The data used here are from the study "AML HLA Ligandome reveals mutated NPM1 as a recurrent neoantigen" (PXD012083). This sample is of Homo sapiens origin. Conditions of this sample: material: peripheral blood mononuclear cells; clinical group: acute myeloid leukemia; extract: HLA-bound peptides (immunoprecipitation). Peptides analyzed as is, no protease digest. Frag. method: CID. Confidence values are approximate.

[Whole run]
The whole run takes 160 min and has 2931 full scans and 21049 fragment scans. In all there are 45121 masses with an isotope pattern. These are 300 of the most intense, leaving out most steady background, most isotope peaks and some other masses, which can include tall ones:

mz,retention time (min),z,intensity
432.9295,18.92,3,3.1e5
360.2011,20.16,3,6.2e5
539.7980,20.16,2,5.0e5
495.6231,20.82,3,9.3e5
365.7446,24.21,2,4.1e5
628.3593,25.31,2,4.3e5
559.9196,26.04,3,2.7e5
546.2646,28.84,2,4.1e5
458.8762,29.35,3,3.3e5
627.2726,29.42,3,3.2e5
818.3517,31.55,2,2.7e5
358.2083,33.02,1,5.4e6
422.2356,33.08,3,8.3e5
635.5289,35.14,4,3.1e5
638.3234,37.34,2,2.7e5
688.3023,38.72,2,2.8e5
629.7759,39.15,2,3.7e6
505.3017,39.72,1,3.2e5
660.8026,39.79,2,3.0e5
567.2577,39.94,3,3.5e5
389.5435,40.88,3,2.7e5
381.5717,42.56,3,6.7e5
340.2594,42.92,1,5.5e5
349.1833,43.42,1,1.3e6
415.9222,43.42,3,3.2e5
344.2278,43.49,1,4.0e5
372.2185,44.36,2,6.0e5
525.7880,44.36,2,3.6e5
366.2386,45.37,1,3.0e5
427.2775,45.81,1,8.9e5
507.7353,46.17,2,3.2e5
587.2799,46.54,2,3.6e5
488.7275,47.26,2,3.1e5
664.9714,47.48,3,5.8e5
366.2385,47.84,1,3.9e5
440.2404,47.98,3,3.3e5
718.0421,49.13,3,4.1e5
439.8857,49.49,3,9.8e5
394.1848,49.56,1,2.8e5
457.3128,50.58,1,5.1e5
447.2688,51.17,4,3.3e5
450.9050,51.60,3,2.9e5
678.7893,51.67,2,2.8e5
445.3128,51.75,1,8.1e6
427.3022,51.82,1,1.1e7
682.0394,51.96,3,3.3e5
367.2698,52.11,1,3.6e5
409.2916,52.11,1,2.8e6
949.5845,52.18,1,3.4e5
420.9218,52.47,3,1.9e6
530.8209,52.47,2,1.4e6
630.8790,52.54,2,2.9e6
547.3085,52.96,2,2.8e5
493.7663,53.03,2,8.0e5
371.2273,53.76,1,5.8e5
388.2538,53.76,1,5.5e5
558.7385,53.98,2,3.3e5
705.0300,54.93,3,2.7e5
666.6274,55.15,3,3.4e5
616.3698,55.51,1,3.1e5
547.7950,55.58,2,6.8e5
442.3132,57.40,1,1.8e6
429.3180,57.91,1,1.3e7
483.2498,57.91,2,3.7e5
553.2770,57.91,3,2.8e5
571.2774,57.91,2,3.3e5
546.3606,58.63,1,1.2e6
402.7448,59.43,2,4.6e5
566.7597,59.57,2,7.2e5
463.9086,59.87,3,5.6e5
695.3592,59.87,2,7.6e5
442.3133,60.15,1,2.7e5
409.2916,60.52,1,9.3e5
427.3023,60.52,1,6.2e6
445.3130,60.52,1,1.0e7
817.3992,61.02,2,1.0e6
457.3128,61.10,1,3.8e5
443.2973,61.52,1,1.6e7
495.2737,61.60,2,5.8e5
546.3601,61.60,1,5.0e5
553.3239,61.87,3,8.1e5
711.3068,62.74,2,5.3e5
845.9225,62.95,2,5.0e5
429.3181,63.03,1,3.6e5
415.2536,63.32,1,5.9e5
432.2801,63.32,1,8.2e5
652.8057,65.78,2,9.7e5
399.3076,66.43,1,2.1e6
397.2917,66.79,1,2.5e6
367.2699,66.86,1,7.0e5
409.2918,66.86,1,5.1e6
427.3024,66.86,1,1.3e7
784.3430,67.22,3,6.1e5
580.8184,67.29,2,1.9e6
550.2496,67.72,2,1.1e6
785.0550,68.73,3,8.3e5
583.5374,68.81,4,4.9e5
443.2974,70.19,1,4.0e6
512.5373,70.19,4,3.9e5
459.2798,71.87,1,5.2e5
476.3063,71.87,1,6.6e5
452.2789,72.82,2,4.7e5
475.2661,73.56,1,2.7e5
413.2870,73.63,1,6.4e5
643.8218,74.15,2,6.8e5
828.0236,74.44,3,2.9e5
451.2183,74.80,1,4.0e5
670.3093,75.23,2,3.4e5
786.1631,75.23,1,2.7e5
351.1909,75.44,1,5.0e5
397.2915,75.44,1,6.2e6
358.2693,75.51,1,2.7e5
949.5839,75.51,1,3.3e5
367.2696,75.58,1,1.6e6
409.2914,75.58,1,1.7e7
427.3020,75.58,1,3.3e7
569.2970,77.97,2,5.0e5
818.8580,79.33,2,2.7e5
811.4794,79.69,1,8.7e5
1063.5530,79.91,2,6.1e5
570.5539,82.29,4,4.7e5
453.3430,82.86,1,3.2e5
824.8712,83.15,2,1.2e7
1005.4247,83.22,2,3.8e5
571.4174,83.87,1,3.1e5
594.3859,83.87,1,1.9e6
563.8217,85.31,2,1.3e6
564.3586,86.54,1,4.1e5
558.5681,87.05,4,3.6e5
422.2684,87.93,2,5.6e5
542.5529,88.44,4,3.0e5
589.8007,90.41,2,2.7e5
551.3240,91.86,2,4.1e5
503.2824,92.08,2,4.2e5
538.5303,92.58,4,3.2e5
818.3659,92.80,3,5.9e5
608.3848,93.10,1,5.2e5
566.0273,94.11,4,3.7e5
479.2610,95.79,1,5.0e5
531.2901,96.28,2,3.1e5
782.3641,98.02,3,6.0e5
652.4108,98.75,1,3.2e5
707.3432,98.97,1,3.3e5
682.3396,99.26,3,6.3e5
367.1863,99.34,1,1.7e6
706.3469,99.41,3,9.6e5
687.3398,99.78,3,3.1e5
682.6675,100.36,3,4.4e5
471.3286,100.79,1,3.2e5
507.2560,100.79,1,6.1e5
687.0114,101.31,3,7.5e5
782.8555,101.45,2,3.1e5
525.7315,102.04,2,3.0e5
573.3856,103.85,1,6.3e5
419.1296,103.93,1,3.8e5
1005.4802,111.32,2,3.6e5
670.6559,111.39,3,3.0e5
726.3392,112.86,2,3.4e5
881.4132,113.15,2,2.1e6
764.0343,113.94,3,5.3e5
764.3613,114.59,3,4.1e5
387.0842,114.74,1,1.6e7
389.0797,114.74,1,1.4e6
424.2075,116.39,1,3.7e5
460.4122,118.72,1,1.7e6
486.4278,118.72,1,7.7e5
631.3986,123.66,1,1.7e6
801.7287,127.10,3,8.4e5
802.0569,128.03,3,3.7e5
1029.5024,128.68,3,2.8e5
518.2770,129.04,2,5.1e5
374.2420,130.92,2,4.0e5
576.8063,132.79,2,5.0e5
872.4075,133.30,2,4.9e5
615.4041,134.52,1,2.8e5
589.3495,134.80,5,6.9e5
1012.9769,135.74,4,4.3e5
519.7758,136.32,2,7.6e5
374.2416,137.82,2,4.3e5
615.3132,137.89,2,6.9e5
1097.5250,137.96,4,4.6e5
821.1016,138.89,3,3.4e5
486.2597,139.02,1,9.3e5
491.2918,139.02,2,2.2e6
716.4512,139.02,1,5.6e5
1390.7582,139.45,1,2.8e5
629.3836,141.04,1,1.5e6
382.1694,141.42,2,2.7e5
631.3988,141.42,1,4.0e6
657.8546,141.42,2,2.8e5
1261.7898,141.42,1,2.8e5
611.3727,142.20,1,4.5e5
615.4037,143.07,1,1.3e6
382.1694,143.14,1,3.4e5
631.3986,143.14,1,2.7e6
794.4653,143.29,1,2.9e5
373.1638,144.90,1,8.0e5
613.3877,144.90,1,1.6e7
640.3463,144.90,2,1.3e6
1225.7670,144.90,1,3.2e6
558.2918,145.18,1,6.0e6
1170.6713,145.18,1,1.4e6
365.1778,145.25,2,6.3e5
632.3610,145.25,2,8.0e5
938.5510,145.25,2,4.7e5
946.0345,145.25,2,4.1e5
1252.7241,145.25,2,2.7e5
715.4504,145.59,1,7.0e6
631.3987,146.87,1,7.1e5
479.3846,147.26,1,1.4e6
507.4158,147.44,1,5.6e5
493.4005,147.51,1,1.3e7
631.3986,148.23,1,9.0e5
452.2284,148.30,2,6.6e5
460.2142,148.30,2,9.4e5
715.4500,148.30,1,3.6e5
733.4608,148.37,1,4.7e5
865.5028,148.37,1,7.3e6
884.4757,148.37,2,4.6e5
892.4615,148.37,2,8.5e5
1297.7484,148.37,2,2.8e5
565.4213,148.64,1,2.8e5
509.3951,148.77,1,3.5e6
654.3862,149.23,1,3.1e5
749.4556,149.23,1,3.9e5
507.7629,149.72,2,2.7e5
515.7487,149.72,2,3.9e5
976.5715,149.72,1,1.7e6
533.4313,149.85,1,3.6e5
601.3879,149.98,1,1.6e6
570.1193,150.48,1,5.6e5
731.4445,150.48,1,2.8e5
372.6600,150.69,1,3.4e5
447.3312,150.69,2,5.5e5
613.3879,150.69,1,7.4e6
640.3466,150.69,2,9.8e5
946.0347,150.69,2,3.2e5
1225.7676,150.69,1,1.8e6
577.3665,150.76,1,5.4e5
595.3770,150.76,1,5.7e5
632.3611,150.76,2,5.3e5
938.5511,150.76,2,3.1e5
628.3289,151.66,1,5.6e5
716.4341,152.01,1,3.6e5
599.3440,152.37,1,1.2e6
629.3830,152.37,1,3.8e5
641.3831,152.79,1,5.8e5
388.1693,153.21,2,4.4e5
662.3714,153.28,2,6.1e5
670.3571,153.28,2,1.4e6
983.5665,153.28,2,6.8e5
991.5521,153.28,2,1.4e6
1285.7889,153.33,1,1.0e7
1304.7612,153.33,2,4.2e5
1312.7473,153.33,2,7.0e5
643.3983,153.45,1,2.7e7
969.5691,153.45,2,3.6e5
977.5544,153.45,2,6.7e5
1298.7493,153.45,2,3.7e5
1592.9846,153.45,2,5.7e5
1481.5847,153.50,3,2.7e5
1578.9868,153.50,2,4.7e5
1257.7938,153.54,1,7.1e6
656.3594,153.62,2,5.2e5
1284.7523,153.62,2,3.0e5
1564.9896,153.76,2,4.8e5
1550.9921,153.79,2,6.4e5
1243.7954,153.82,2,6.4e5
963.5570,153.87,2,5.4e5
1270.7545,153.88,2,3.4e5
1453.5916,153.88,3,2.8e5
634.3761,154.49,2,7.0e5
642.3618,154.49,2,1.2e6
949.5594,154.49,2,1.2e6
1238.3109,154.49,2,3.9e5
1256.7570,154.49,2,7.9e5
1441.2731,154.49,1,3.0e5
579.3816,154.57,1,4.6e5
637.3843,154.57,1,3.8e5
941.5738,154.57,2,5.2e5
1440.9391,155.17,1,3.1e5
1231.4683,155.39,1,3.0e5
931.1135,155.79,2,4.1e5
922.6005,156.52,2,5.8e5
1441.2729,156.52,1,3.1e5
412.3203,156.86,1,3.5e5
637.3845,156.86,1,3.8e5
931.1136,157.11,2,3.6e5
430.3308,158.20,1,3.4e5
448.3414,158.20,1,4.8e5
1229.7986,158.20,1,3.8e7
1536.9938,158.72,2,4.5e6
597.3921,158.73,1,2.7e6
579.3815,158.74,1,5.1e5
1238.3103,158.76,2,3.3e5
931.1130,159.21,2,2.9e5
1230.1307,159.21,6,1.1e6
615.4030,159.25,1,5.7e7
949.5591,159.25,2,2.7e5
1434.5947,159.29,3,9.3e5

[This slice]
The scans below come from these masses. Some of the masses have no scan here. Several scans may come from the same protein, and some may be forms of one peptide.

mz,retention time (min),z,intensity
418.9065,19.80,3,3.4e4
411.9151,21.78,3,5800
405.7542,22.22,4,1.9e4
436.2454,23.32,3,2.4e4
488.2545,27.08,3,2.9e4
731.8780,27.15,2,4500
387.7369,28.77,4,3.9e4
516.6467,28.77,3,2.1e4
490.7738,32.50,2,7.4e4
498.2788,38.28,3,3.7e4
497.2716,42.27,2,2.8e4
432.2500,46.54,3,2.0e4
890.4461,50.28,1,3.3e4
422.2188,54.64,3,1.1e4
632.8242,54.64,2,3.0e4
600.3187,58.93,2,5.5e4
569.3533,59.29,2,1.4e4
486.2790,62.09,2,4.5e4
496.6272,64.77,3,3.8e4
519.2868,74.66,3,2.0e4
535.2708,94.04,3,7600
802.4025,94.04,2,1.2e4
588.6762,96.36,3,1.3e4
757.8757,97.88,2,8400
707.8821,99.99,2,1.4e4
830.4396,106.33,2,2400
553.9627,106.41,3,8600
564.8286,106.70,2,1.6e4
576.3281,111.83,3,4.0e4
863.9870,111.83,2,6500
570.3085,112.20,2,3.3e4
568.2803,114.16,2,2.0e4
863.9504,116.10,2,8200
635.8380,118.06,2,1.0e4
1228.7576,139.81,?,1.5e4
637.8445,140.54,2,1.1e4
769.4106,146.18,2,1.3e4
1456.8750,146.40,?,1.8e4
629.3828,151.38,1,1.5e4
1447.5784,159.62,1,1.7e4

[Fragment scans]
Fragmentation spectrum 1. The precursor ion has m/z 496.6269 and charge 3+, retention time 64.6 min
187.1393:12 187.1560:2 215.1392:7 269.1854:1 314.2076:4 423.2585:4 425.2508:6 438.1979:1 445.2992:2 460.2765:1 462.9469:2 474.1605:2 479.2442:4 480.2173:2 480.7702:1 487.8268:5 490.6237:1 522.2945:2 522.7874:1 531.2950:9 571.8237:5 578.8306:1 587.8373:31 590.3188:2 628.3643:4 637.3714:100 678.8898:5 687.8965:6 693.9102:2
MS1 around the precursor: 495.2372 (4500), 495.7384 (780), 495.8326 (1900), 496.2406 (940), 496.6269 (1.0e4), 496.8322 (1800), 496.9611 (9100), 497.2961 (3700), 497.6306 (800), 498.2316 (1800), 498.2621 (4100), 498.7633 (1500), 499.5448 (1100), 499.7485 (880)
Identified fragments:
460.2765  y_4+
423.2585  y_7++
480.7702  y_8++
531.2950  y_9++
587.8373  y_10++
637.3714  y_11++
425.2508  y_11+++
693.9102  y_12++
462.9469  y_12+++
215.1392  b_2+
314.2076  b_3+
678.8898  b_12++
522.2945  y_9-H2O++
522.7874  y_9-NH3++
578.8306  y_10-H2O++
628.3643  y_11-H2O++
490.6237  precursor-H2O+++
Top candidate: TLVITDKEKAEKL, probability 0.99

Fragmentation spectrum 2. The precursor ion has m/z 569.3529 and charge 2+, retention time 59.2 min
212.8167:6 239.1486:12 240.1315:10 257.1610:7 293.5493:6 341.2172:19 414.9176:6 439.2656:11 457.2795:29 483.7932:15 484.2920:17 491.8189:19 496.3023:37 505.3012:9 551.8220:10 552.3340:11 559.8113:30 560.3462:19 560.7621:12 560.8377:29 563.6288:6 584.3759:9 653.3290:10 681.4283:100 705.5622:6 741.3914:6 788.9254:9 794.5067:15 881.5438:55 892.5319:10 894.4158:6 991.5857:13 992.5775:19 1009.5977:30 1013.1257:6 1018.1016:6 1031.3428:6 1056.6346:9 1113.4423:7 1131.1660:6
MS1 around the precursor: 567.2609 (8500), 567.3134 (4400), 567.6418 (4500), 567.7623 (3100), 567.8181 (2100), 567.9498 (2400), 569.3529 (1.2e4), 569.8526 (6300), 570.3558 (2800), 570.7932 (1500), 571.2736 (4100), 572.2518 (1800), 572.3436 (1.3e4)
Identified fragments:
584.3759  y_6+
681.4283  y_7+
341.2172  y_7++
794.5067  y_8+
881.5438  y_9+
1009.5977  y_10+
505.3012  y_10++
257.1610  b_2+
457.2795  b_4+
892.5319  b_9+
991.5857  b_10+
496.3023  b_10++
992.5775  y_10-NH3+
239.1486  b_2-H2O+
240.1315  b_2-NH3+
439.2656  b_4-H2O+
560.3462  precursor-H2O++
560.8377  precursor-NH3++
Top candidate: KQSLPPGLAVK, probability 0.99

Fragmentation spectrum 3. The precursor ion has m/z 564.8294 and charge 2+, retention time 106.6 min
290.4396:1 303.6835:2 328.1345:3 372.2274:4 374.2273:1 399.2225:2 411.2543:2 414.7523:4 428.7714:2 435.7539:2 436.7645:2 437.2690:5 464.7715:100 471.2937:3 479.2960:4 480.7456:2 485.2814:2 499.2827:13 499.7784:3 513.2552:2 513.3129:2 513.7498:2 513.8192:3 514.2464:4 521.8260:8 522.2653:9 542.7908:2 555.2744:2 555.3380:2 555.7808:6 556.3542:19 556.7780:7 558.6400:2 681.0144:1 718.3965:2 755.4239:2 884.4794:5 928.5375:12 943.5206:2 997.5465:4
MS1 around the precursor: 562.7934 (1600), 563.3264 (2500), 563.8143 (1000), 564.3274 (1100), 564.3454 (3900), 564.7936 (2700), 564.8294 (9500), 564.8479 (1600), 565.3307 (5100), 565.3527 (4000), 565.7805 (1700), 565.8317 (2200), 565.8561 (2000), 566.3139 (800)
Identified fragments:
374.2273  y_3+
718.3965  y_6+
928.5375  y_8+
464.7715  y_8++
411.2543  b_4+
755.4239  b_7+
884.4794  b_8+
997.5465  b_9+
499.2827  b_9++
Top candidate: SLPIKESEII, probability 0.98

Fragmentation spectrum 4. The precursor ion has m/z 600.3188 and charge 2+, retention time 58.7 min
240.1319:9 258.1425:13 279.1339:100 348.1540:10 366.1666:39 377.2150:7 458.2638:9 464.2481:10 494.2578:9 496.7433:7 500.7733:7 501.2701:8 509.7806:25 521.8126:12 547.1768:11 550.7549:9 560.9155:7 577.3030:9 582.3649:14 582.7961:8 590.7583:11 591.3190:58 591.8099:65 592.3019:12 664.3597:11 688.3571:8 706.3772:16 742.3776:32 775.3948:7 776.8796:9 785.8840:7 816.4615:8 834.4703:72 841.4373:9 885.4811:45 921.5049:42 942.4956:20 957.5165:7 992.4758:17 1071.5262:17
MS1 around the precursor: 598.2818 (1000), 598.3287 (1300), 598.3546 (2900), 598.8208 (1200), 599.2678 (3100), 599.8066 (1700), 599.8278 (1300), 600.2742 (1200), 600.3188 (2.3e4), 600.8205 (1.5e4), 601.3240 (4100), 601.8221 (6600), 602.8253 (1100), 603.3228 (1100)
Identified fragments:
279.1339  y_2+
366.1666  y_3+
494.2578  y_4+
742.3776  y_6+
841.4373  y_7+
942.4956  y_8+
1071.5262  y_9+
258.1425  b_2+
458.2638  b_4+
706.3772  b_6+
834.4703  b_7+
921.5049  b_8+
509.7806  b_9++
348.1540  y_3-H2O+
577.3030  y_5-H2O+
240.1319  b_2-H2O+
688.3571  b_6-H2O+
816.4615  b_7-H2O+
500.7733  b_9-H2O++
501.2701  b_9-NH3++
591.3190  precursor-H2O++
591.8099  precursor-NH3++
464.2481  int. FTKS
Top candidate: KETVFTKSPY, probability 0.99

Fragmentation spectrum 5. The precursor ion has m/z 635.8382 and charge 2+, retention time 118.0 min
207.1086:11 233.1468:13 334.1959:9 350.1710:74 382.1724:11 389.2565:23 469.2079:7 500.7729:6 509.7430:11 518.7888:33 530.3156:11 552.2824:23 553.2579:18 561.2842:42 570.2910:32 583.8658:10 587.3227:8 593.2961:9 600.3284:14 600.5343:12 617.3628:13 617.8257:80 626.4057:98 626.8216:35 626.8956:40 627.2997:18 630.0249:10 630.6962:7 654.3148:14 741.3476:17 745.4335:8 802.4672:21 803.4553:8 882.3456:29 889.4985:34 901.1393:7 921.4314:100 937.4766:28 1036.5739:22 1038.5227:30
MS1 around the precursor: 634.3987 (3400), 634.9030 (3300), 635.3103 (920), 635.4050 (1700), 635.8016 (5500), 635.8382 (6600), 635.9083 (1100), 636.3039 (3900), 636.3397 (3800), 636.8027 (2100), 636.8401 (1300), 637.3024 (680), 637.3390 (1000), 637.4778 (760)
Identified fragments:
233.1468  y_2+
334.1959  y_3+
530.3156  y_5+
617.3628  y_6+
745.4335  y_7+
802.4672  y_8+
889.4985  y_9+
1036.5739  y_10+
518.7888  y_10++
382.1724  b_3+
469.2079  b_4+
654.3148  b_6+
741.3476  b_7+
937.4766  b_9+
1038.5227  b_10+
570.2910  b_11++
561.2842  b_11-H2O++
626.8216  precursor-H2O++
Top candidate: SFFSGKSPVTTL, probability 0.99

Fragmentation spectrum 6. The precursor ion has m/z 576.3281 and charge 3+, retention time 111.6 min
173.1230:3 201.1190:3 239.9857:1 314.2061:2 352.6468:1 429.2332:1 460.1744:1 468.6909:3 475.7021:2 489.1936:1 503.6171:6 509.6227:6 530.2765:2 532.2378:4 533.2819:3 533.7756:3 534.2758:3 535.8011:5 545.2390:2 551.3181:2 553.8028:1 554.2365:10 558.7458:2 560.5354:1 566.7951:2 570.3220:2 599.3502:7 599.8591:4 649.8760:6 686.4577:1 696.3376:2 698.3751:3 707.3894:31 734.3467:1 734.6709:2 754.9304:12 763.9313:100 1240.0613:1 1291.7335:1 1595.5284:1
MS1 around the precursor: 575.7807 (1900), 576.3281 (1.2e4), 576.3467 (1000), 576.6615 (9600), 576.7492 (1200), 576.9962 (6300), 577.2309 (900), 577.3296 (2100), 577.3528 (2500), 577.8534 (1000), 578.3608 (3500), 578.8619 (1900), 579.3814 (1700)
Identified fragments:
599.3502  y_11++
649.8760  y_12++
707.3894  y_13++
763.9313  y_14++
509.6227  y_14+++
314.2061  b_3+
429.2332  b_4+
530.2765  b_5+
698.3751  y_13-H2O++
754.9304  y_14-H2O++
570.3220  precursor-H2O+++
Top candidate: SIIDTPGILSGEKQRI, probability 0.90

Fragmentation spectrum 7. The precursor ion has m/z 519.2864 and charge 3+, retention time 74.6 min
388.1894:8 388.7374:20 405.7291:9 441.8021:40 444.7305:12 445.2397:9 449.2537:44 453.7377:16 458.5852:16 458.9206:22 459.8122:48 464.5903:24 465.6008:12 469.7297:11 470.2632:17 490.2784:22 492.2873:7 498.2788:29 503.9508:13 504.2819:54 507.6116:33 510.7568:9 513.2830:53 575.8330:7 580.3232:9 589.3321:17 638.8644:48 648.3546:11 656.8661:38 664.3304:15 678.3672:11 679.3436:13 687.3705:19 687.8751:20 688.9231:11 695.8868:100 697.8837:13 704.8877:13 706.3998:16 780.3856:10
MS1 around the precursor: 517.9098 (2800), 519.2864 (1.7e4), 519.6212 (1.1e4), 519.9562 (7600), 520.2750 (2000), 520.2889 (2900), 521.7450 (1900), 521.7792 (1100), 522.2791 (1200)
Identified fragments:
679.3436  y_6+
780.3856  y_7+
656.8661  y_11++
706.3998  y_12++
490.2784  y_13+++
388.7374  b_7++
589.3321  b_11++
638.8644  b_12++
695.8868  b_13++
648.3546  y_11-NH3++
697.8837  y_12-NH3++
580.3232  b_11-H2O++
687.3705  b_13-NH3++
513.2830  precursor-H2O+++
687.8751  b_13-NH3++ iso1
Top candidate: SGVYKKLTGKDVNF, probability 0.99

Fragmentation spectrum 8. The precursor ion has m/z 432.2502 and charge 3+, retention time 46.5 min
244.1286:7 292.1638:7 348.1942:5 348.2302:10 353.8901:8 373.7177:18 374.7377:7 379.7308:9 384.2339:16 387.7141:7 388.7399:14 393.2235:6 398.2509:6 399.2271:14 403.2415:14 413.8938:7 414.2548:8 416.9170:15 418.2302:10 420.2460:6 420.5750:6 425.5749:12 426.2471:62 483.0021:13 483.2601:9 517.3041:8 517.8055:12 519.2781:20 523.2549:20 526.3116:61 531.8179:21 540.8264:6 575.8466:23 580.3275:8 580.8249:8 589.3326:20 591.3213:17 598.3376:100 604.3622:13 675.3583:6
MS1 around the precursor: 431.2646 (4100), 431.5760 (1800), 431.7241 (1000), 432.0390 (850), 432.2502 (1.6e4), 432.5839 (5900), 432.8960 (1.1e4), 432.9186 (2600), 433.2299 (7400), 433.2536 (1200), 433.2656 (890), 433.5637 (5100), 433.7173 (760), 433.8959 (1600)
Against scan 7, this peptide measures about 261.11 Da lighter. The peaks in common include scan 7's b_7++ and b_11++. Moved by the same mass, divided by the ion's charge: that scan's y_6+ to 418.2302 (y_4+ here), y_7+ to 519.2781 (y_5+ here), y_11++ to 526.3116 (y_9++ here), y_12++ to 575.8466 (y_10++ here), y_13+++ to 403.2415 (y_11+++ here).
Identified fragments:
418.2302  y_4+
519.2781  y_5+
526.3116  y_9++
575.8466  y_10++
384.2339  y_10+++
604.3622  y_11++
403.2415  y_11+++
244.1286  b_3+
388.7399  b_7++
531.8179  b_10++
589.3326  b_11++
517.3041  y_9-H2O++
379.7308  b_7-H2O++
580.3275  b_11-H2O++
580.8249  b_11-NH3++
426.2471  precursor-H2O+++
292.1638  int. YK
Top candidate: SGVYKKLTGKDV, probability 0.99

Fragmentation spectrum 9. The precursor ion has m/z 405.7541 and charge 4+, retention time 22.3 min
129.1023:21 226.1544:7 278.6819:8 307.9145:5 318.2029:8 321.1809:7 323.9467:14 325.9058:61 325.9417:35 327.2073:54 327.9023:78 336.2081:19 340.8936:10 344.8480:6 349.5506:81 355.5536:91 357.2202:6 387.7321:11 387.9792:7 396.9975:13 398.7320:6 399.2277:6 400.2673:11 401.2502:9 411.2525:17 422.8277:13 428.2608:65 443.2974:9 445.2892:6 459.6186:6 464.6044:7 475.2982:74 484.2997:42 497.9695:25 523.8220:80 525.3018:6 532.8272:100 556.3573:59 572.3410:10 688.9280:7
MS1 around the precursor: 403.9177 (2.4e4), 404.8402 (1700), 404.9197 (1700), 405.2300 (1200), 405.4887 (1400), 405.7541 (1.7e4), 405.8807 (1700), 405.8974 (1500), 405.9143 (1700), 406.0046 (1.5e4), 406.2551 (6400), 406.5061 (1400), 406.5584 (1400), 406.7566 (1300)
Identified fragments:
443.2974  y_4+
572.3410  y_5+
336.2081  y_6++
484.2997  y_9++
532.8272  y_10++
355.5536  y_10+++
357.2202  b_3+
428.2608  b_4+
556.3573  b_5+
278.6819  b_5++
327.2073  b_6++
411.2525  b_8++
475.2982  b_9++
688.9280  b_13++
459.6186  b_13+++
129.1023  y_1-H2O+
226.1544  y_2-H2O+
523.8220  y_10-H2O++
318.2029  b_6-H2O++
400.2673  a_4+
401.2502  precursor-H2O++++
525.3018  int. PAKVE
Top candidate: RLSAKPPAKVEAKPK, probability 0.99

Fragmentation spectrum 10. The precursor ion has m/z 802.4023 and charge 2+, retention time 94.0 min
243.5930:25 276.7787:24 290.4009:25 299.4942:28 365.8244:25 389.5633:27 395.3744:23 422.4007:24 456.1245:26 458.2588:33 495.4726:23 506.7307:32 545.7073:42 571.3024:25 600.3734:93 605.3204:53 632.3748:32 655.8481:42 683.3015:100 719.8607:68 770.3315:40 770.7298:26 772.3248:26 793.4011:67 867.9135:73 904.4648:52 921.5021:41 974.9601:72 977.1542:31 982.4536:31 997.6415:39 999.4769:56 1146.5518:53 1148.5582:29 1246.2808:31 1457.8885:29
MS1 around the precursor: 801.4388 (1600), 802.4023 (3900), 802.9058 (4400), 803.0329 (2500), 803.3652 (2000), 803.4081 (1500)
Against scan 4, the neutral mass is about 404.17 Da heavier. The peaks in common include that scan's b_4+ and b_8+. Moved by the same mass: scan 4's y_2+ to 683.3015 (y_5+ here), y_3+ to 770.3315 (y_6+ here), y_6+ to 1146.5518 (y_9+ here).
Identified fragments:
683.3015  y_5+
770.3315  y_6+
999.4769  y_8+
1146.5518  y_9+
458.2588  b_4+
605.3204  b_5+
921.5021  b_8+
719.8607  b_12++
982.4536  y_8-NH3+
904.4648  b_8-NH3+
793.4011  precursor-H2O++
Top candidate: KETVFTKSPYQEF, probability 0.90

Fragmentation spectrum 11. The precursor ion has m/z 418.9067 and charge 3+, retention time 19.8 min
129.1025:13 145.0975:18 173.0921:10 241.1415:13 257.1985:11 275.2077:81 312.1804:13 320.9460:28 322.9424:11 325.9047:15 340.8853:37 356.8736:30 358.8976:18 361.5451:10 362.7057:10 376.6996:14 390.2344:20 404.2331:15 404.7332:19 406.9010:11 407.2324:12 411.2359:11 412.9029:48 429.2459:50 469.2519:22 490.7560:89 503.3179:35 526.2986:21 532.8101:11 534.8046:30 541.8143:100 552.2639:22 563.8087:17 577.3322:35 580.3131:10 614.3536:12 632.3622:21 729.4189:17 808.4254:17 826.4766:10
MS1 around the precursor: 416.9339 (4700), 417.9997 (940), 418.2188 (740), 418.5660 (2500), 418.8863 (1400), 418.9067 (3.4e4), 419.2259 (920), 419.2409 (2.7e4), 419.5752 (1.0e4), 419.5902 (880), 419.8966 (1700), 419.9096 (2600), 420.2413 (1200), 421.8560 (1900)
Identified fragments:
275.2077  y_2+
390.2344  y_3+
503.3179  y_4+
632.3622  y_5+
729.4189  y_6+
541.8143  y_9++
361.5451  y_9+++
577.3322  y_10++
173.0921  b_2+
429.2459  b_4+
526.2986  b_5+
312.1804  b_6++
376.6996  b_7++
490.7560  b_9++
129.1025  y_1-H2O+
257.1985  y_2-H2O+
614.3536  y_5-H2O+
404.7332  y_7-H2O++
469.2519  y_8-NH3++
532.8101  y_9-H2O++
411.2359  b_4-H2O+
145.0975  a_2+
412.9029  precursor-H2O+++
552.2639  int. PPEID
Top candidate: TAKQPPEIDKK, probability 0.99

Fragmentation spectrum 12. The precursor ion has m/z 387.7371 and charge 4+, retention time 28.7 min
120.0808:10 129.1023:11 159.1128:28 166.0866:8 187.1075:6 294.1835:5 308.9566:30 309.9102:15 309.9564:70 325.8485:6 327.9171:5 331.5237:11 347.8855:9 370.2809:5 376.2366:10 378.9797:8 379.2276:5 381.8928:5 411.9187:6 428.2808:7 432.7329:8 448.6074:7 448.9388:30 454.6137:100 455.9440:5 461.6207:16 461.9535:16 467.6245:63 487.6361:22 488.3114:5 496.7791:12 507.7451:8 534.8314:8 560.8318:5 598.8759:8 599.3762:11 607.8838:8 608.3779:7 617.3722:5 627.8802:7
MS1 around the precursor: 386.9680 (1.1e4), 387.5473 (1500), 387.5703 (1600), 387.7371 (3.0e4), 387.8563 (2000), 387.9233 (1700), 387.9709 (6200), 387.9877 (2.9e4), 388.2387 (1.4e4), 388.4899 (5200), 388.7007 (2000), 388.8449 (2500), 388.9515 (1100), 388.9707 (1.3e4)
Identified fragments:
166.0866  y_1+
294.1835  y_2+
432.7329  y_7++
496.7791  y_8++
331.5237  y_8+++
560.8318  y_9++
617.3722  y_10++
411.9187  y_10+++
454.6137  y_11+++
487.6361  y_12+++
187.1075  b_2+
347.8855  b_9+++
627.8802  b_11++
461.6207  b_12+++
159.1128  a_2+
370.2809  int. KIK
120.0808  imm F
461.9535  b_12+++ iso1
Top candidate: SVKIKKNKDNVKF, probability 0.99

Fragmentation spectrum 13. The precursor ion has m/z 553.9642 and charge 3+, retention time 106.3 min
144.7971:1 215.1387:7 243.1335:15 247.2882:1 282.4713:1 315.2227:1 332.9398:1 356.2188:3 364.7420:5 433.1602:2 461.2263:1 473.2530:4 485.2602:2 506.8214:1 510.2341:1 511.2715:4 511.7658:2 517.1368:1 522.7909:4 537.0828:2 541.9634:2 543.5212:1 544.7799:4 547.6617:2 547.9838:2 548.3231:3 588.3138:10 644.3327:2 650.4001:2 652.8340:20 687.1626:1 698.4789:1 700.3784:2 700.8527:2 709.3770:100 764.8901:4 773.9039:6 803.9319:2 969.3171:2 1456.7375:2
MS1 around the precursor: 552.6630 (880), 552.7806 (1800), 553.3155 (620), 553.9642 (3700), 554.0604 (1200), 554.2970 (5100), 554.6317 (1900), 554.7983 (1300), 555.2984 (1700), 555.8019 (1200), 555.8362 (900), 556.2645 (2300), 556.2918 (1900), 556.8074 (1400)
Identified fragments:
364.7420  y_6++
522.7909  y_9++
588.3138  y_10++
652.8340  y_11++
709.3770  y_12++
473.2530  y_12+++
773.9039  y_13++
243.1335  b_2+
356.2188  b_3+
485.2602  b_4+
764.8901  y_13-H2O++
215.1387  a_2+
Top candidate: LELEMNSDLKAQLR, probability 0.90

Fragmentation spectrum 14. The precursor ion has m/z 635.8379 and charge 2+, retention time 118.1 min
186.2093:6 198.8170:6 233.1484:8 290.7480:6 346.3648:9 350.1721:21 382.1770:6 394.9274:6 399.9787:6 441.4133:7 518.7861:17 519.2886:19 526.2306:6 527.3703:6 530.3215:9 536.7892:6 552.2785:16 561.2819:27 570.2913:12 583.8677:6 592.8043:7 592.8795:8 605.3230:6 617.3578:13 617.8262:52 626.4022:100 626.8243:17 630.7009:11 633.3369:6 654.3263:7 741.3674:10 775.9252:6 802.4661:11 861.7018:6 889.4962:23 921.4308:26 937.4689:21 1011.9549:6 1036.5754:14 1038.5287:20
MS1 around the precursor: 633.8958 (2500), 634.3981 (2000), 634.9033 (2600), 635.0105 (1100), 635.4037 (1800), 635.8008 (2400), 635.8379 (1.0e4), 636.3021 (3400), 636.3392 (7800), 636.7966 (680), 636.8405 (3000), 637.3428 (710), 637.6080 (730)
The same precursor as scan 5 and at about the same time. Shared peaks include scan 5's b_11++, y_2+, y_5+, y_6+, y_8+, y_9+, y_10+ and y_10++.
Identified fragments:
233.1484  y_2+
530.3215  y_5+
617.3578  y_6+
802.4661  y_8+
889.4962  y_9+
1036.5754  y_10+
518.7861  y_10++
382.1770  b_3+
526.2306  b_5+
654.3263  b_6+
741.3674  b_7+
937.4689  b_9+
1038.5287  b_10+
570.2913  b_11++
561.2819  b_11-H2O++
626.8243  precursor-H2O++
519.2886  y_10++ iso1
Top candidate: SFFSGKSPVTTL, probability 0.99

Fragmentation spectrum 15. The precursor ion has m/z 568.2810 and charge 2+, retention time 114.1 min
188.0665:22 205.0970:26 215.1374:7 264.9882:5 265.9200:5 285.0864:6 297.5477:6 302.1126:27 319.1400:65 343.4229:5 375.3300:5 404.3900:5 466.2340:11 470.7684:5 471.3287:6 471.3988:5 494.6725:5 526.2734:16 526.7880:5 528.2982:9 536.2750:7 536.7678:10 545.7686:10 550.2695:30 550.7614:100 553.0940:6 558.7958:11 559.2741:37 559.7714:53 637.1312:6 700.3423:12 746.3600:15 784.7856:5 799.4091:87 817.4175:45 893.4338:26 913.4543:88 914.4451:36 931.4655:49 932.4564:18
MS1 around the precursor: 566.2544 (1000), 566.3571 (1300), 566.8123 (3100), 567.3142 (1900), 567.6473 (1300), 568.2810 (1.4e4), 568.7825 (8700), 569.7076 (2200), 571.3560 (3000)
Identified fragments:
205.0970  y_1+
319.1400  y_2+
746.3600  y_6+
893.4338  y_7+
817.4175  b_7+
931.4655  b_8+
466.2340  b_8++
302.1126  y_2-NH3+
528.2982  b_4-H2O+
700.3423  b_6-H2O+
799.4091  b_7-H2O+
913.4543  b_8-H2O+
914.4451  b_8-NH3+
215.1374  a_2+
559.2741  precursor-H2O++
559.7714  precursor-NH3++
Top candidate: ELFRDGVNW, probability 0.85; or other, probability 0.15

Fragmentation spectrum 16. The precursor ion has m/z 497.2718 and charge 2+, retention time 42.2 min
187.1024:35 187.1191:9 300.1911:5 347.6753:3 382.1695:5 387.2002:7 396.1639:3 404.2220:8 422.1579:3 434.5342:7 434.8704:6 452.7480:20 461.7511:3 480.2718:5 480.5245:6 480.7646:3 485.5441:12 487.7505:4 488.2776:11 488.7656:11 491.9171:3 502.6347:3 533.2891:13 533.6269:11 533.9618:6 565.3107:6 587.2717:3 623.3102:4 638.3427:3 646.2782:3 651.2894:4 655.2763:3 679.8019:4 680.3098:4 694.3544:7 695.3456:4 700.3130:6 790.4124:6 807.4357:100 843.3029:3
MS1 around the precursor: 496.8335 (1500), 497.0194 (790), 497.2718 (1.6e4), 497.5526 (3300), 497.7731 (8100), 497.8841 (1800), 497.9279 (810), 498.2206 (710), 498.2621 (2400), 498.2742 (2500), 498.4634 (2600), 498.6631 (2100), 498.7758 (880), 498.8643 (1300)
Identified fragments:
300.1911  y_3+
623.3102  y_6+
565.3107  b_5+
694.3544  b_6+
347.6753  b_6++
807.4357  b_7+
404.2220  b_7++
452.7480  b_8++
790.4124  b_7-NH3+
488.7656  precursor-NH3++
Top candidate: KLEGHELPA, probability 0.95

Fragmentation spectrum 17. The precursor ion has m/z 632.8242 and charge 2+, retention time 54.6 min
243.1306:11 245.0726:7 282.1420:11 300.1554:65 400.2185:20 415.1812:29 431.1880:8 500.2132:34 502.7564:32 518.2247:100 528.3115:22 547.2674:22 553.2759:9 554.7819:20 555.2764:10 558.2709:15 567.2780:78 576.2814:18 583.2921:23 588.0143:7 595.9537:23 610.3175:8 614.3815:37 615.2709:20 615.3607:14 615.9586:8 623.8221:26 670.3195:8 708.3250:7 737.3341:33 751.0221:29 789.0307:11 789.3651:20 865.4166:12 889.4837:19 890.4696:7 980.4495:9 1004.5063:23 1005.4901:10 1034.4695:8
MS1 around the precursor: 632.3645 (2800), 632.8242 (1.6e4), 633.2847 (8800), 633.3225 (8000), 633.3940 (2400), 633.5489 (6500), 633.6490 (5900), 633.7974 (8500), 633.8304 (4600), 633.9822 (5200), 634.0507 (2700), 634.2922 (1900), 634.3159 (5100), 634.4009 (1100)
Identified fragments:
737.3341  y_6+
980.4495  y_8+
554.7819  y_9++
583.2921  y_10++
400.2185  b_4+
528.3115  b_5+
889.4837  b_8+
1004.5063  b_9+
502.7564  b_9++
567.2780  b_10++
243.1306  y_2-H2O+
558.2709  b_10-H2O++
623.8221  precursor-H2O++
Top candidate: VGKDKPTYDEI, probability 0.99

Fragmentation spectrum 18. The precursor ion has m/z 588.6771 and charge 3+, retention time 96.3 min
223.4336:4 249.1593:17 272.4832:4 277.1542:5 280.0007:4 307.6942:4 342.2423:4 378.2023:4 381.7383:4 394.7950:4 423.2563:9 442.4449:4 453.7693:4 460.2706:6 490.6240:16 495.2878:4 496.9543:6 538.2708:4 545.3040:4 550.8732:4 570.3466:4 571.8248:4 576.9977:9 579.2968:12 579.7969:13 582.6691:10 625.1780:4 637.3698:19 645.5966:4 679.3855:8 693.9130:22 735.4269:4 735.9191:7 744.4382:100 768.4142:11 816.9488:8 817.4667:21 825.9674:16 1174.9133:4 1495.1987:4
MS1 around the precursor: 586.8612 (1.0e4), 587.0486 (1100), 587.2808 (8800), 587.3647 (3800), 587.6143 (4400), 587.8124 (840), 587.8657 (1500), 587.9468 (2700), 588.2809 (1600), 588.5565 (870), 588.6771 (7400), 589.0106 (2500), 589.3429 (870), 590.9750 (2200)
Relative to scan 1, this peptide measures about 276.15 Da heavier. Shared peaks include that scan's y_4+, y_7++, y_11++ and y_12++.
Identified fragments:
460.2706  y_4+
423.2563  y_7++
637.3698  y_11++
693.9130  y_12++
744.4382  y_13++
825.9674  y_14++
277.1542  b_2+
378.2023  b_3+
735.4269  y_13-H2O++
735.9191  y_13-NH3++
679.3855  b_12-H2O++
249.1593  a_2+
582.6691  precursor-H2O+++
Top candidate: LYTLVITDKEKAEKL, probability 0.99

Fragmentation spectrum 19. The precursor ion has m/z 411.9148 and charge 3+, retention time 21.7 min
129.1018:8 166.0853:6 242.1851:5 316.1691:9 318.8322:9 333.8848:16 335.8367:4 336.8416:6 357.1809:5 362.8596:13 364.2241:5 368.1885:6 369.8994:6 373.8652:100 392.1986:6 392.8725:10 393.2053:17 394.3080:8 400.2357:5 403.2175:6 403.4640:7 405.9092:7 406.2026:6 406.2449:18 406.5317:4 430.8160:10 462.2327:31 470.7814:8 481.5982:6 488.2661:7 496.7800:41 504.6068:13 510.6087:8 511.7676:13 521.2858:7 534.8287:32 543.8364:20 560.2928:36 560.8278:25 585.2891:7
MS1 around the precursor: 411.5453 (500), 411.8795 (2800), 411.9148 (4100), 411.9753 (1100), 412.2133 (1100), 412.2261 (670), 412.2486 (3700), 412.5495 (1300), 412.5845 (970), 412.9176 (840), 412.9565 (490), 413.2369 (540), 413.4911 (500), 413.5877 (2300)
Against scan 12, the neutral mass is about 314.20 Da lighter. Shared peaks include that scan's y_1+, y_8++ and y_9++. Shifted by that mass, divided by the ion's charge: that scan's b_11++ to 470.7814 (b_8++ here).
Identified fragments:
166.0853  y_1+
496.7800  y_8++
560.8278  y_9++
242.1851  b_2+
364.2241  b_6++
470.7814  b_8++
534.8287  b_9++
488.2661  y_8-NH3++
405.9092  precursor-H2O+++
406.2449  precursor-NH3+++
Top candidate: IKKNKDNVKF, probability 0.98

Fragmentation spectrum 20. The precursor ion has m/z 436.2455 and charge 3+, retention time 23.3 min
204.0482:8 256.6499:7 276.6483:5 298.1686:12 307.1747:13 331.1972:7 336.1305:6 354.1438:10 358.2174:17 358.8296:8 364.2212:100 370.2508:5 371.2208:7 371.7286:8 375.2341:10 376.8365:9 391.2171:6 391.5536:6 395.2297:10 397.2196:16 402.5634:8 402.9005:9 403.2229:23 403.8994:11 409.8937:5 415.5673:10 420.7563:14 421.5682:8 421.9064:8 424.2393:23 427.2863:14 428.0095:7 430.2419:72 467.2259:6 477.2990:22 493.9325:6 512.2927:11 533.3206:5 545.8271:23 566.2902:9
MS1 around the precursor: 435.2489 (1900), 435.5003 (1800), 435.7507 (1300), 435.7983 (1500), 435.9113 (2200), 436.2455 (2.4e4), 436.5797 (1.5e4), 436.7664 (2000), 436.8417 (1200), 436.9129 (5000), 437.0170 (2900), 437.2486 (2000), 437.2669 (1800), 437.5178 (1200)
Identified fragments:
375.2341  y_3+
512.2927  y_4+
256.6499  y_4++
307.1747  y_5++
371.2208  y_6++
420.7563  y_7++
477.2990  y_8++
545.8271  y_9++
364.2212  y_9+++
402.5634  y_10+++
354.1438  b_3+
467.2259  b_4+
566.2902  b_5+
298.1686  y_5-H2O++
336.1305  b_3-H2O+
430.2419  precursor-H2O+++
402.9005  y_10+++ iso1
Top candidate: TDHLVKTHTRV, probability 0.99

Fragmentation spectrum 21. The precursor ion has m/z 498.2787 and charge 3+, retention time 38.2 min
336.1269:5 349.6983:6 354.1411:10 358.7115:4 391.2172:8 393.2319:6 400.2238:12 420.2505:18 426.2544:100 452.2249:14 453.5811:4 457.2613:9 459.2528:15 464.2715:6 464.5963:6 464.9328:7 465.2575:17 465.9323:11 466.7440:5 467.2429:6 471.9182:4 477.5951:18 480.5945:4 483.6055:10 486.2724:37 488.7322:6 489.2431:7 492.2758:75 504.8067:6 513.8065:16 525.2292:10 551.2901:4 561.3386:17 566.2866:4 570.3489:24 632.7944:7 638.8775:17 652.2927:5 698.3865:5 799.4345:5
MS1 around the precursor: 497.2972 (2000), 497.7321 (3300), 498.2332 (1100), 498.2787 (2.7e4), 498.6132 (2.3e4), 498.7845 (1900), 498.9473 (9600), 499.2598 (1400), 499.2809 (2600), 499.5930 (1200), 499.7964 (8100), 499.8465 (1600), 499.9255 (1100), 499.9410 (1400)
Against scan 20, the neutral mass is about 186.10 Da heavier. Recurring here: scan 20's b_3+ and b_5+. Moved by the same mass, divided by the ion's charge: that scan's y_3+ to 561.3386 (y_5+ here), y_4+ to 698.3865 (y_6+ here), y_4++ to 349.6983 (y_6++ here), y_5++ to 400.2238 (y_7++ here), y_6++ to 464.2715 (y_8++ here).
Identified fragments:
561.3386  y_5+
698.3865  y_6+
349.6983  y_6++
799.4345  y_7+
400.2238  y_7++
464.2715  y_8++
513.8065  y_9++
570.3489  y_10++
638.8775  y_11++
426.2544  y_11+++
464.5963  y_12+++
354.1411  b_3+
566.2866  b_5+
466.7440  b_8++
391.2172  y_7-H2O++
504.8067  y_9-H2O++
336.1269  b_3-H2O+
492.2758  precursor-H2O+++
464.9328  y_12+++ iso1
Top candidate: TDHLVKTHTRVSV, probability 0.99

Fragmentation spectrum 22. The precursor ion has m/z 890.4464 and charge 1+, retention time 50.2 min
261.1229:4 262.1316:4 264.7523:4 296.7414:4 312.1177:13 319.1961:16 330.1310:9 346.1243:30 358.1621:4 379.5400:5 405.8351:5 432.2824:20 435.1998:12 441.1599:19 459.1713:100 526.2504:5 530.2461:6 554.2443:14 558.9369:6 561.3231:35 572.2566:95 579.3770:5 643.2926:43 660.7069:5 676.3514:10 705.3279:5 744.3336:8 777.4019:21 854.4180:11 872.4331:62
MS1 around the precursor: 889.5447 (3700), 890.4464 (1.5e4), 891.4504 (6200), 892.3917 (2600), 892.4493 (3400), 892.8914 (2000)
Identified fragments:
319.1961  y_3+
432.2824  y_4+
561.3231  y_5+
676.3514  y_6+
777.4019  y_7+
330.1310  b_3+
459.1713  b_4+
572.2566  b_5+
643.2926  b_6+
744.3336  b_7+
441.1599  b_4-H2O+
554.2443  b_5-H2O+
872.4331  precursor-H2O+
346.1243  int. TDE
358.1621  int. DEL
Top candidate: (ac)-ATDELATK, probability 0.99

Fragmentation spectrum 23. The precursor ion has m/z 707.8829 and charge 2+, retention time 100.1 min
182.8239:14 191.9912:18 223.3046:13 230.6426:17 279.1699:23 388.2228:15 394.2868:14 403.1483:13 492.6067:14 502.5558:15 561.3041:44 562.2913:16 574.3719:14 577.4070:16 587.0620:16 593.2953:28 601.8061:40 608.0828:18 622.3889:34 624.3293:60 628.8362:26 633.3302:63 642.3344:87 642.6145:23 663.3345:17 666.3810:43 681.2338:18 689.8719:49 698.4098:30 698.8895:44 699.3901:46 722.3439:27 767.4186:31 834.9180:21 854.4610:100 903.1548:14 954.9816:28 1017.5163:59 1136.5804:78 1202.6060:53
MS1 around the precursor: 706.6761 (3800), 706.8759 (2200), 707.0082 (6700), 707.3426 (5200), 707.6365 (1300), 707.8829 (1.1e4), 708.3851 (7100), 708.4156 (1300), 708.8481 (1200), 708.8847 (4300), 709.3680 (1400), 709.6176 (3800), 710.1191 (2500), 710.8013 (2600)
Identified fragments:
279.1699  y_2+
666.3810  y_6+
854.4610  y_8+
1017.5163  y_9+
1202.6060  y_11+
601.8061  y_11++
561.3041  b_5+
642.3344  b_12++
593.2953  y_11-NH3++
633.3302  b_12-H2O++
Top candidate: LVGQYSTGKTTFI, probability 0.99

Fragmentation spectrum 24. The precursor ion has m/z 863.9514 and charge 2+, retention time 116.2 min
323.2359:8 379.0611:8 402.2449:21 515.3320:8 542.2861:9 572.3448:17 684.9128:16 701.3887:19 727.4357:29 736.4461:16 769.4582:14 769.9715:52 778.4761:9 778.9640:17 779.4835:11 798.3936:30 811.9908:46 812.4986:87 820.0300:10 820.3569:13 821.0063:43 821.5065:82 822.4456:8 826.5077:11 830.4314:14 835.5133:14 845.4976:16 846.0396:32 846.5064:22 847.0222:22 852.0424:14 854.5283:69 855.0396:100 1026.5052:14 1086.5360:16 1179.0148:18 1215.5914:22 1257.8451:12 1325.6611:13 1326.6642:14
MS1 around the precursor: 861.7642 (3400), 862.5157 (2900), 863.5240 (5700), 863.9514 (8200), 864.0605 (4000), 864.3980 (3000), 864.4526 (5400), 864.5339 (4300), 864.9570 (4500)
Identified fragments:
402.2449  y_3+
515.3320  y_4+
572.3448  y_5+
701.3887  y_6+
830.4314  y_7+
1086.5360  y_9+
1215.5914  y_10+
1026.5052  b_9+
1325.6611  b_12+
798.3936  b_14++
1326.6642  b_12+ iso1
Top candidate: VLDALEQQEEGINRL, probability 0.99

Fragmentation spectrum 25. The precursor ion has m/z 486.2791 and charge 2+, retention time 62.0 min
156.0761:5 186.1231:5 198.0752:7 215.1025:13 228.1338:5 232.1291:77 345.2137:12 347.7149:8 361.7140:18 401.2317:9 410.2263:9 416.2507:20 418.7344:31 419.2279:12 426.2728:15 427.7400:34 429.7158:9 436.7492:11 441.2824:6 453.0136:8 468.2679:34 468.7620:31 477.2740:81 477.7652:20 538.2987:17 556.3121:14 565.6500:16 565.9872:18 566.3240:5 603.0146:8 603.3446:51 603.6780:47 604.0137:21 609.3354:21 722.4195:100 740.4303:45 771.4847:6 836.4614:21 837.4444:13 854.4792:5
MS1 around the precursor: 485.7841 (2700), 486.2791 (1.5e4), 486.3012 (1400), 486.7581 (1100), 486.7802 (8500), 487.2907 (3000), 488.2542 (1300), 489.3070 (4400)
Identified fragments:
232.1291  y_2+
345.2137  y_3+
416.2507  y_4+
556.3121  b_5+
740.4303  b_7+
854.4792  b_8+
427.7400  b_8++
215.1025  y_2-NH3+
538.2987  b_5-H2O+
609.3354  b_6-H2O+
722.4195  b_7-H2O+
361.7140  b_7-H2O++
836.4614  b_8-H2O+
837.4444  b_8-NH3+
418.7344  b_8-H2O++
419.2279  b_8-NH3++
477.2740  precursor-H2O++
477.7652  precursor-NH3++
228.1338  int. VQ
Top candidate: EAKVQAINV, probability 0.99

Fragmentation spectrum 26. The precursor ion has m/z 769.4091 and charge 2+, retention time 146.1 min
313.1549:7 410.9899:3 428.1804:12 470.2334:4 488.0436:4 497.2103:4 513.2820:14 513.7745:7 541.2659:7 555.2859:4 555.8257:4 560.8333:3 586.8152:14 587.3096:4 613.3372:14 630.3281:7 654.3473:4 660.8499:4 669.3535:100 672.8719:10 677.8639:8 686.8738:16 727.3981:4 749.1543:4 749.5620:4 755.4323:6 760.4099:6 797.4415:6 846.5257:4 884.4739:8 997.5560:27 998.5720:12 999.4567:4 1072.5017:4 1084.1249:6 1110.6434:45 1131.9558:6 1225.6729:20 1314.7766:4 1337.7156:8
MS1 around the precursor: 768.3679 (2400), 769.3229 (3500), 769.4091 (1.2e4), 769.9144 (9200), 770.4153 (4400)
Compared with scan 3, this peptide measures about 409.16 Da heavier. Shared peaks include that scan's b_7+, b_8+ and b_9+. Moved by the same mass, divided by the ion's charge: scan 3's y_8+ to 1337.7156 (y_11+ here), y_8++ to 669.3535 (y_11++ here).
Identified fragments:
313.1549  y_2+
428.1804  y_3+
541.2659  y_4+
654.3473  y_5+
999.4567  y_8+
1337.7156  y_11+
669.3535  y_11++
755.4323  b_7+
884.4739  b_8+
997.5560  b_9+
1110.6434  b_10+
555.8257  b_10++
1225.6729  b_11+
613.3372  b_11++
686.8738  b_12++
555.2859  y_9-H2O++
660.8499  y_11-NH3++
677.8639  b_12-H2O++
760.4099  precursor-H2O++
Top candidate: SLPIKESEIIDFF, probability 0.99

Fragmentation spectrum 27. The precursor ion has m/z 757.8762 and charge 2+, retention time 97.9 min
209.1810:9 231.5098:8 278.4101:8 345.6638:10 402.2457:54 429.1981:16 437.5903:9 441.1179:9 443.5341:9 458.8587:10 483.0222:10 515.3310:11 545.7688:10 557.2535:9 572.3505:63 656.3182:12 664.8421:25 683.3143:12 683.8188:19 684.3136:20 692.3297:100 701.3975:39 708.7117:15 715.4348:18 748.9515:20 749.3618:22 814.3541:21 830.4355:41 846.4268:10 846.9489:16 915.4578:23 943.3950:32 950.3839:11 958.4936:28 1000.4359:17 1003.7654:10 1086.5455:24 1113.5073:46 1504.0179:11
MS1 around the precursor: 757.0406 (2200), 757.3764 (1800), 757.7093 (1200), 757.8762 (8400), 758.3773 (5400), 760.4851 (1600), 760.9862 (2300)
Against scan 24, the neutral mass is about 212.15 Da lighter. Shared peaks include scan 24's y_3+, y_4+, y_5+, y_6+, y_7+ and y_9+. Moved by the same mass, divided by the ion's charge: scan 24's b_9+ to 814.3541 (b_7+ here), b_12+ to 1113.5073 (b_10+ here), b_14++ to 692.3297 (b_12++ here).
Identified fragments:
402.2457  y_3+
515.3310  y_4+
572.3505  y_5+
701.3975  y_6+
830.4355  y_7+
958.4936  y_8+
1086.5455  y_9+
664.8421  y_11++
429.1981  b_4+
557.2535  b_5+
814.3541  b_7+
943.3950  b_8+
1000.4359  b_9+
1113.5073  b_10+
692.3297  b_12++
656.3182  y_11-NH3++
683.3143  b_12-H2O++
683.8188  b_12-NH3++
749.3618  precursor-NH3++
Top candidate: DALEQQEEGINRL, probability 0.99

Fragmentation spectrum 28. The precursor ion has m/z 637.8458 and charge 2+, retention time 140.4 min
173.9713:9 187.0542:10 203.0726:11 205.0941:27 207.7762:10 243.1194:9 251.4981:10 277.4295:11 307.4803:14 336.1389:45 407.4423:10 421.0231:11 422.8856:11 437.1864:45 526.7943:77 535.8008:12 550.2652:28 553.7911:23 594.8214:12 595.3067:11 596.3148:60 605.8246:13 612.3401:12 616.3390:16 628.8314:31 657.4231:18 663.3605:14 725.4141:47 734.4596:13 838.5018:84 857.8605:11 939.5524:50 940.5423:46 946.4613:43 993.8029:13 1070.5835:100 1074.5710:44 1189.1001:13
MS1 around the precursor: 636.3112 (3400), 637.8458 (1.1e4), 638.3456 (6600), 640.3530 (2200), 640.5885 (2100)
Identified fragments:
205.0941  y_1+
336.1389  y_2+
437.1864  y_3+
550.2652  y_4+
663.3605  y_5+
946.4613  y_8+
1074.5710  y_9+
612.3401  b_6+
725.4141  b_7+
838.5018  b_8+
939.5524  b_9+
1070.5835  b_10+
535.8008  b_10++
595.3067  b_6-NH3+
526.7943  b_10-H2O++
628.8314  precursor-H2O++
Top candidate: SIKGPELLTMW, probability 0.99

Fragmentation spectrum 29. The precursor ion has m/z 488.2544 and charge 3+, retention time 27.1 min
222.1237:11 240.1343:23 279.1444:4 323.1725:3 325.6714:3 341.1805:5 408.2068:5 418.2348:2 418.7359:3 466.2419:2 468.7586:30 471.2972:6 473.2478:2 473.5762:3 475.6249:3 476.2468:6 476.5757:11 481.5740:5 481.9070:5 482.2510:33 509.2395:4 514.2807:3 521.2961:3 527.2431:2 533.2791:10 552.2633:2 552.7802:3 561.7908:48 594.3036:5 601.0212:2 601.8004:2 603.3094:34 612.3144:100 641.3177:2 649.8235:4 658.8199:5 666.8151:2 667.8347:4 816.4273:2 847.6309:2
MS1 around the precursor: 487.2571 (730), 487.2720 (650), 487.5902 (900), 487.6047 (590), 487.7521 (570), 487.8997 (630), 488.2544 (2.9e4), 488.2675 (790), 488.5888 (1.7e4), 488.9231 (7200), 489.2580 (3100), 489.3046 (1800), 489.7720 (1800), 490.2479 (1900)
Identified fragments:
408.2068  y_4+
521.2961  y_5+
418.2348  y_8++
468.7586  y_9++
533.2791  y_10++
561.7908  y_11++
612.3144  y_12++
240.1343  b_2+
341.1805  b_3+
527.2431  b_5+
658.8199  b_13++
552.7802  y_11-H2O++
603.3094  y_12-H2O++
222.1237  b_2-H2O+
323.1725  b_3-H2O+
509.2395  b_5-H2O+
649.8235  b_13-H2O++
482.2510  precursor-H2O+++
Top candidate: (pyro)-QKTGETSRALSSSK, probability 0.99

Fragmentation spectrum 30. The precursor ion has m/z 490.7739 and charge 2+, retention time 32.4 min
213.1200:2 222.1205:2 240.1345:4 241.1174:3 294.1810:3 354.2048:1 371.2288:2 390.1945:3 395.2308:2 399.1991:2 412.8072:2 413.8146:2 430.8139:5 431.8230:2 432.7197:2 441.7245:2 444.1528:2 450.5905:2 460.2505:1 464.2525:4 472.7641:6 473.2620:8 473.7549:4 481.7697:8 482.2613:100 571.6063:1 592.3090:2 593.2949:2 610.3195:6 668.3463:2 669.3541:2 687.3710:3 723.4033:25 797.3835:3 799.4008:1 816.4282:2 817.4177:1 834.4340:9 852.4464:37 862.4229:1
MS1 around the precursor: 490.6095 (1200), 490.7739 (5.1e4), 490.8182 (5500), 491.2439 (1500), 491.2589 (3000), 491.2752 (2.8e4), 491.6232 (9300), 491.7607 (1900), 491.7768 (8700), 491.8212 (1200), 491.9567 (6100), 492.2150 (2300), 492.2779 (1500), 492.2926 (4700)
Identified fragments:
294.1810  y_2+
395.2308  y_3+
482.2613  y_4+
610.3195  y_5+
723.4033  y_6+
852.4464  y_7+
371.2288  b_3+
687.3710  b_6+
834.4340  b_7+
464.2525  y_4-H2O+
592.3090  y_5-H2O+
593.2949  y_5-NH3+
240.1345  b_2-H2O+
241.1174  b_2-NH3+
354.2048  b_3-NH3+
669.3541  b_6-H2O+
816.4282  b_7-H2O+
481.7697  precursor-H2O++
Top candidate: KELQSTFK, probability 0.99

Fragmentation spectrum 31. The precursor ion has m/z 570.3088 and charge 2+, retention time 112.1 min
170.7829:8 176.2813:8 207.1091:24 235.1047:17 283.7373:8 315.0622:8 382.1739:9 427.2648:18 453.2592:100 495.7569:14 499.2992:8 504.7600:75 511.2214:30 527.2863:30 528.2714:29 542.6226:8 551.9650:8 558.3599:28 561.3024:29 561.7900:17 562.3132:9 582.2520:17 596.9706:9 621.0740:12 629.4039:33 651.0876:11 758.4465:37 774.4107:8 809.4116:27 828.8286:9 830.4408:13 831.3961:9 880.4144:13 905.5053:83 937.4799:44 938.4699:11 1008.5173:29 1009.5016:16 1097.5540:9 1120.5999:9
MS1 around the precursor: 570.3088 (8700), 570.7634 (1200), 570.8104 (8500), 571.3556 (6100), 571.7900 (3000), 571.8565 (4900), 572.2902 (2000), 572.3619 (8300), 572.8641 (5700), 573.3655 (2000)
Identified fragments:
558.3599  y_5+
629.4039  y_6+
758.4465  y_7+
905.5053  y_8+
453.2592  y_8++
235.1047  b_2+
382.1739  b_3+
511.2214  b_4+
582.2520  b_5+
809.4116  b_7+
937.4799  b_8+
1008.5173  b_9+
504.7600  b_9++
495.7569  b_9-H2O++
207.1091  a_2+
561.3024  precursor-H2O++
561.7900  precursor-NH3++
427.2648  int. AKVQ
Top candidate: SFFEAKVQAI, probability 0.99

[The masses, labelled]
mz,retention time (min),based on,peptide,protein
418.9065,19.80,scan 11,TAKQPPEIDKK,MTDH
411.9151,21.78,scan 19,IKKNKDNVKF,RPL38
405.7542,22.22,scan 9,RLSAKPPAKVEAKPK,HMGN1
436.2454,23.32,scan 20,TDHLVKTHTRV,RPS2
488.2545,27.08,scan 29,(pyro)-QKTGETSRALSSSK,SUB1
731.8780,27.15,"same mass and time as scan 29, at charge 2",(pyro)-QKTGETSRALSSSK,SUB1
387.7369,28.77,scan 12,SVKIKKNKDNVKF,RPL38
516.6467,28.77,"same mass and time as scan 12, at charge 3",SVKIKKNKDNVKF,RPL38
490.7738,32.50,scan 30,KELQSTFK,EFHD2
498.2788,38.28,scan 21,TDHLVKTHTRVSV,RPS2
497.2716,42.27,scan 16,KLEGHELPA,EHD1
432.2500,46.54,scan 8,SGVYKKLTGKDV,RPS7
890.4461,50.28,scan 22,(ac)-ATDELATK,EFHD2
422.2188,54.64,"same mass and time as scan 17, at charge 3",VGKDKPTYDEI,EHD1
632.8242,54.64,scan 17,VGKDKPTYDEI,EHD1
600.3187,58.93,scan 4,KETVFTKSPY,RPS2
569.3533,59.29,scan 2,KQSLPPGLAVK,RPL38
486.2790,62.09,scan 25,EAKVQAINV,EFHD2
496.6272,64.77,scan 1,TLVITDKEKAEKL,RPL38
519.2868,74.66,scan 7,SGVYKKLTGKDVNF,RPS7
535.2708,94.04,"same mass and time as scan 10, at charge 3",KETVFTKSPYQEF,RPS2
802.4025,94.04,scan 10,KETVFTKSPYQEF,RPS2
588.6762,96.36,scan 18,LYTLVITDKEKAEKL,RPL38
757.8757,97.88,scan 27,DALEQQEEGINRL,ARL6IP5
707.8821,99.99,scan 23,LVGQYSTGKTTFI,EHD1 (or a close relative)
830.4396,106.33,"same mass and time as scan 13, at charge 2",LELEMNSDLKAQLR,RPS7
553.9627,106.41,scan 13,LELEMNSDLKAQLR,RPS7
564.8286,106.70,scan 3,SLPIKESEII,RPS2
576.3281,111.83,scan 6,SIIDTPGILSGEKQRI,EHD1
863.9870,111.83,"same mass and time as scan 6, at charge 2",SIIDTPGILSGEKQRI,EHD1
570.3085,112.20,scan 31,SFFEAKVQAI,EFHD2
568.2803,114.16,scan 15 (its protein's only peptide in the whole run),ELFRDGVNW,BCL2L1 (or a close relative) (rests on one peptide)
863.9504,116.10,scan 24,VLDALEQQEEGINRL,ARL6IP5
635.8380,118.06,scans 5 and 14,SFFSGKSPVTTL,ADAR
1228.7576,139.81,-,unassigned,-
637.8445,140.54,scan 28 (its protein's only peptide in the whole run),SIKGPELLTMW,VCP (rests on one peptide)
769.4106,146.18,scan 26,SLPIKESEIIDFF,RPS2
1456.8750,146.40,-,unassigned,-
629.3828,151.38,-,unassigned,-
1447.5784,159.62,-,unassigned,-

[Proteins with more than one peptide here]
- Scans 1, 2, 12, 18 and 19: 5 peptides of Large ribosomal subunit protein eL38 (RPL38, P63173). These scans cover residues 22-34 and 42-67 of its 70 residues.
- Scans 3, 4, 10, 20, 21 and 26: 6 peptides of Small ribosomal subunit protein uS5 (RPS2, P15880). These scans cover residues 85-97 and 257-282 of its 293 residues.
- Scans 6, 16, 17 and 23: 4 peptides of EH domain-containing protein 1 (EHD1, Q9H4M9). These scans cover residues 63-75, 150-165, 441-451 and 511-519 of its 534 residues. 1 of the peptides could also come from a close relative.
- Scans 7, 8 and 13: 3 peptides of Small ribosomal subunit protein eS7 (RPS7, P62081). These scans cover residues 28-41 and 174-187 of its 194 residues.
- Scans 22, 25, 30 and 31: 4 peptides of EF-hand domain-containing protein D2 (EFHD2, Q96C19). These scans cover residues 2-9, 192-203 and 233-240 of its 240 residues.
- Scans 24 and 27: 2 peptides of PRA1 family protein 3 (ARL6IP5, O75915). These scans cover residues 165-179 of its 188 residues.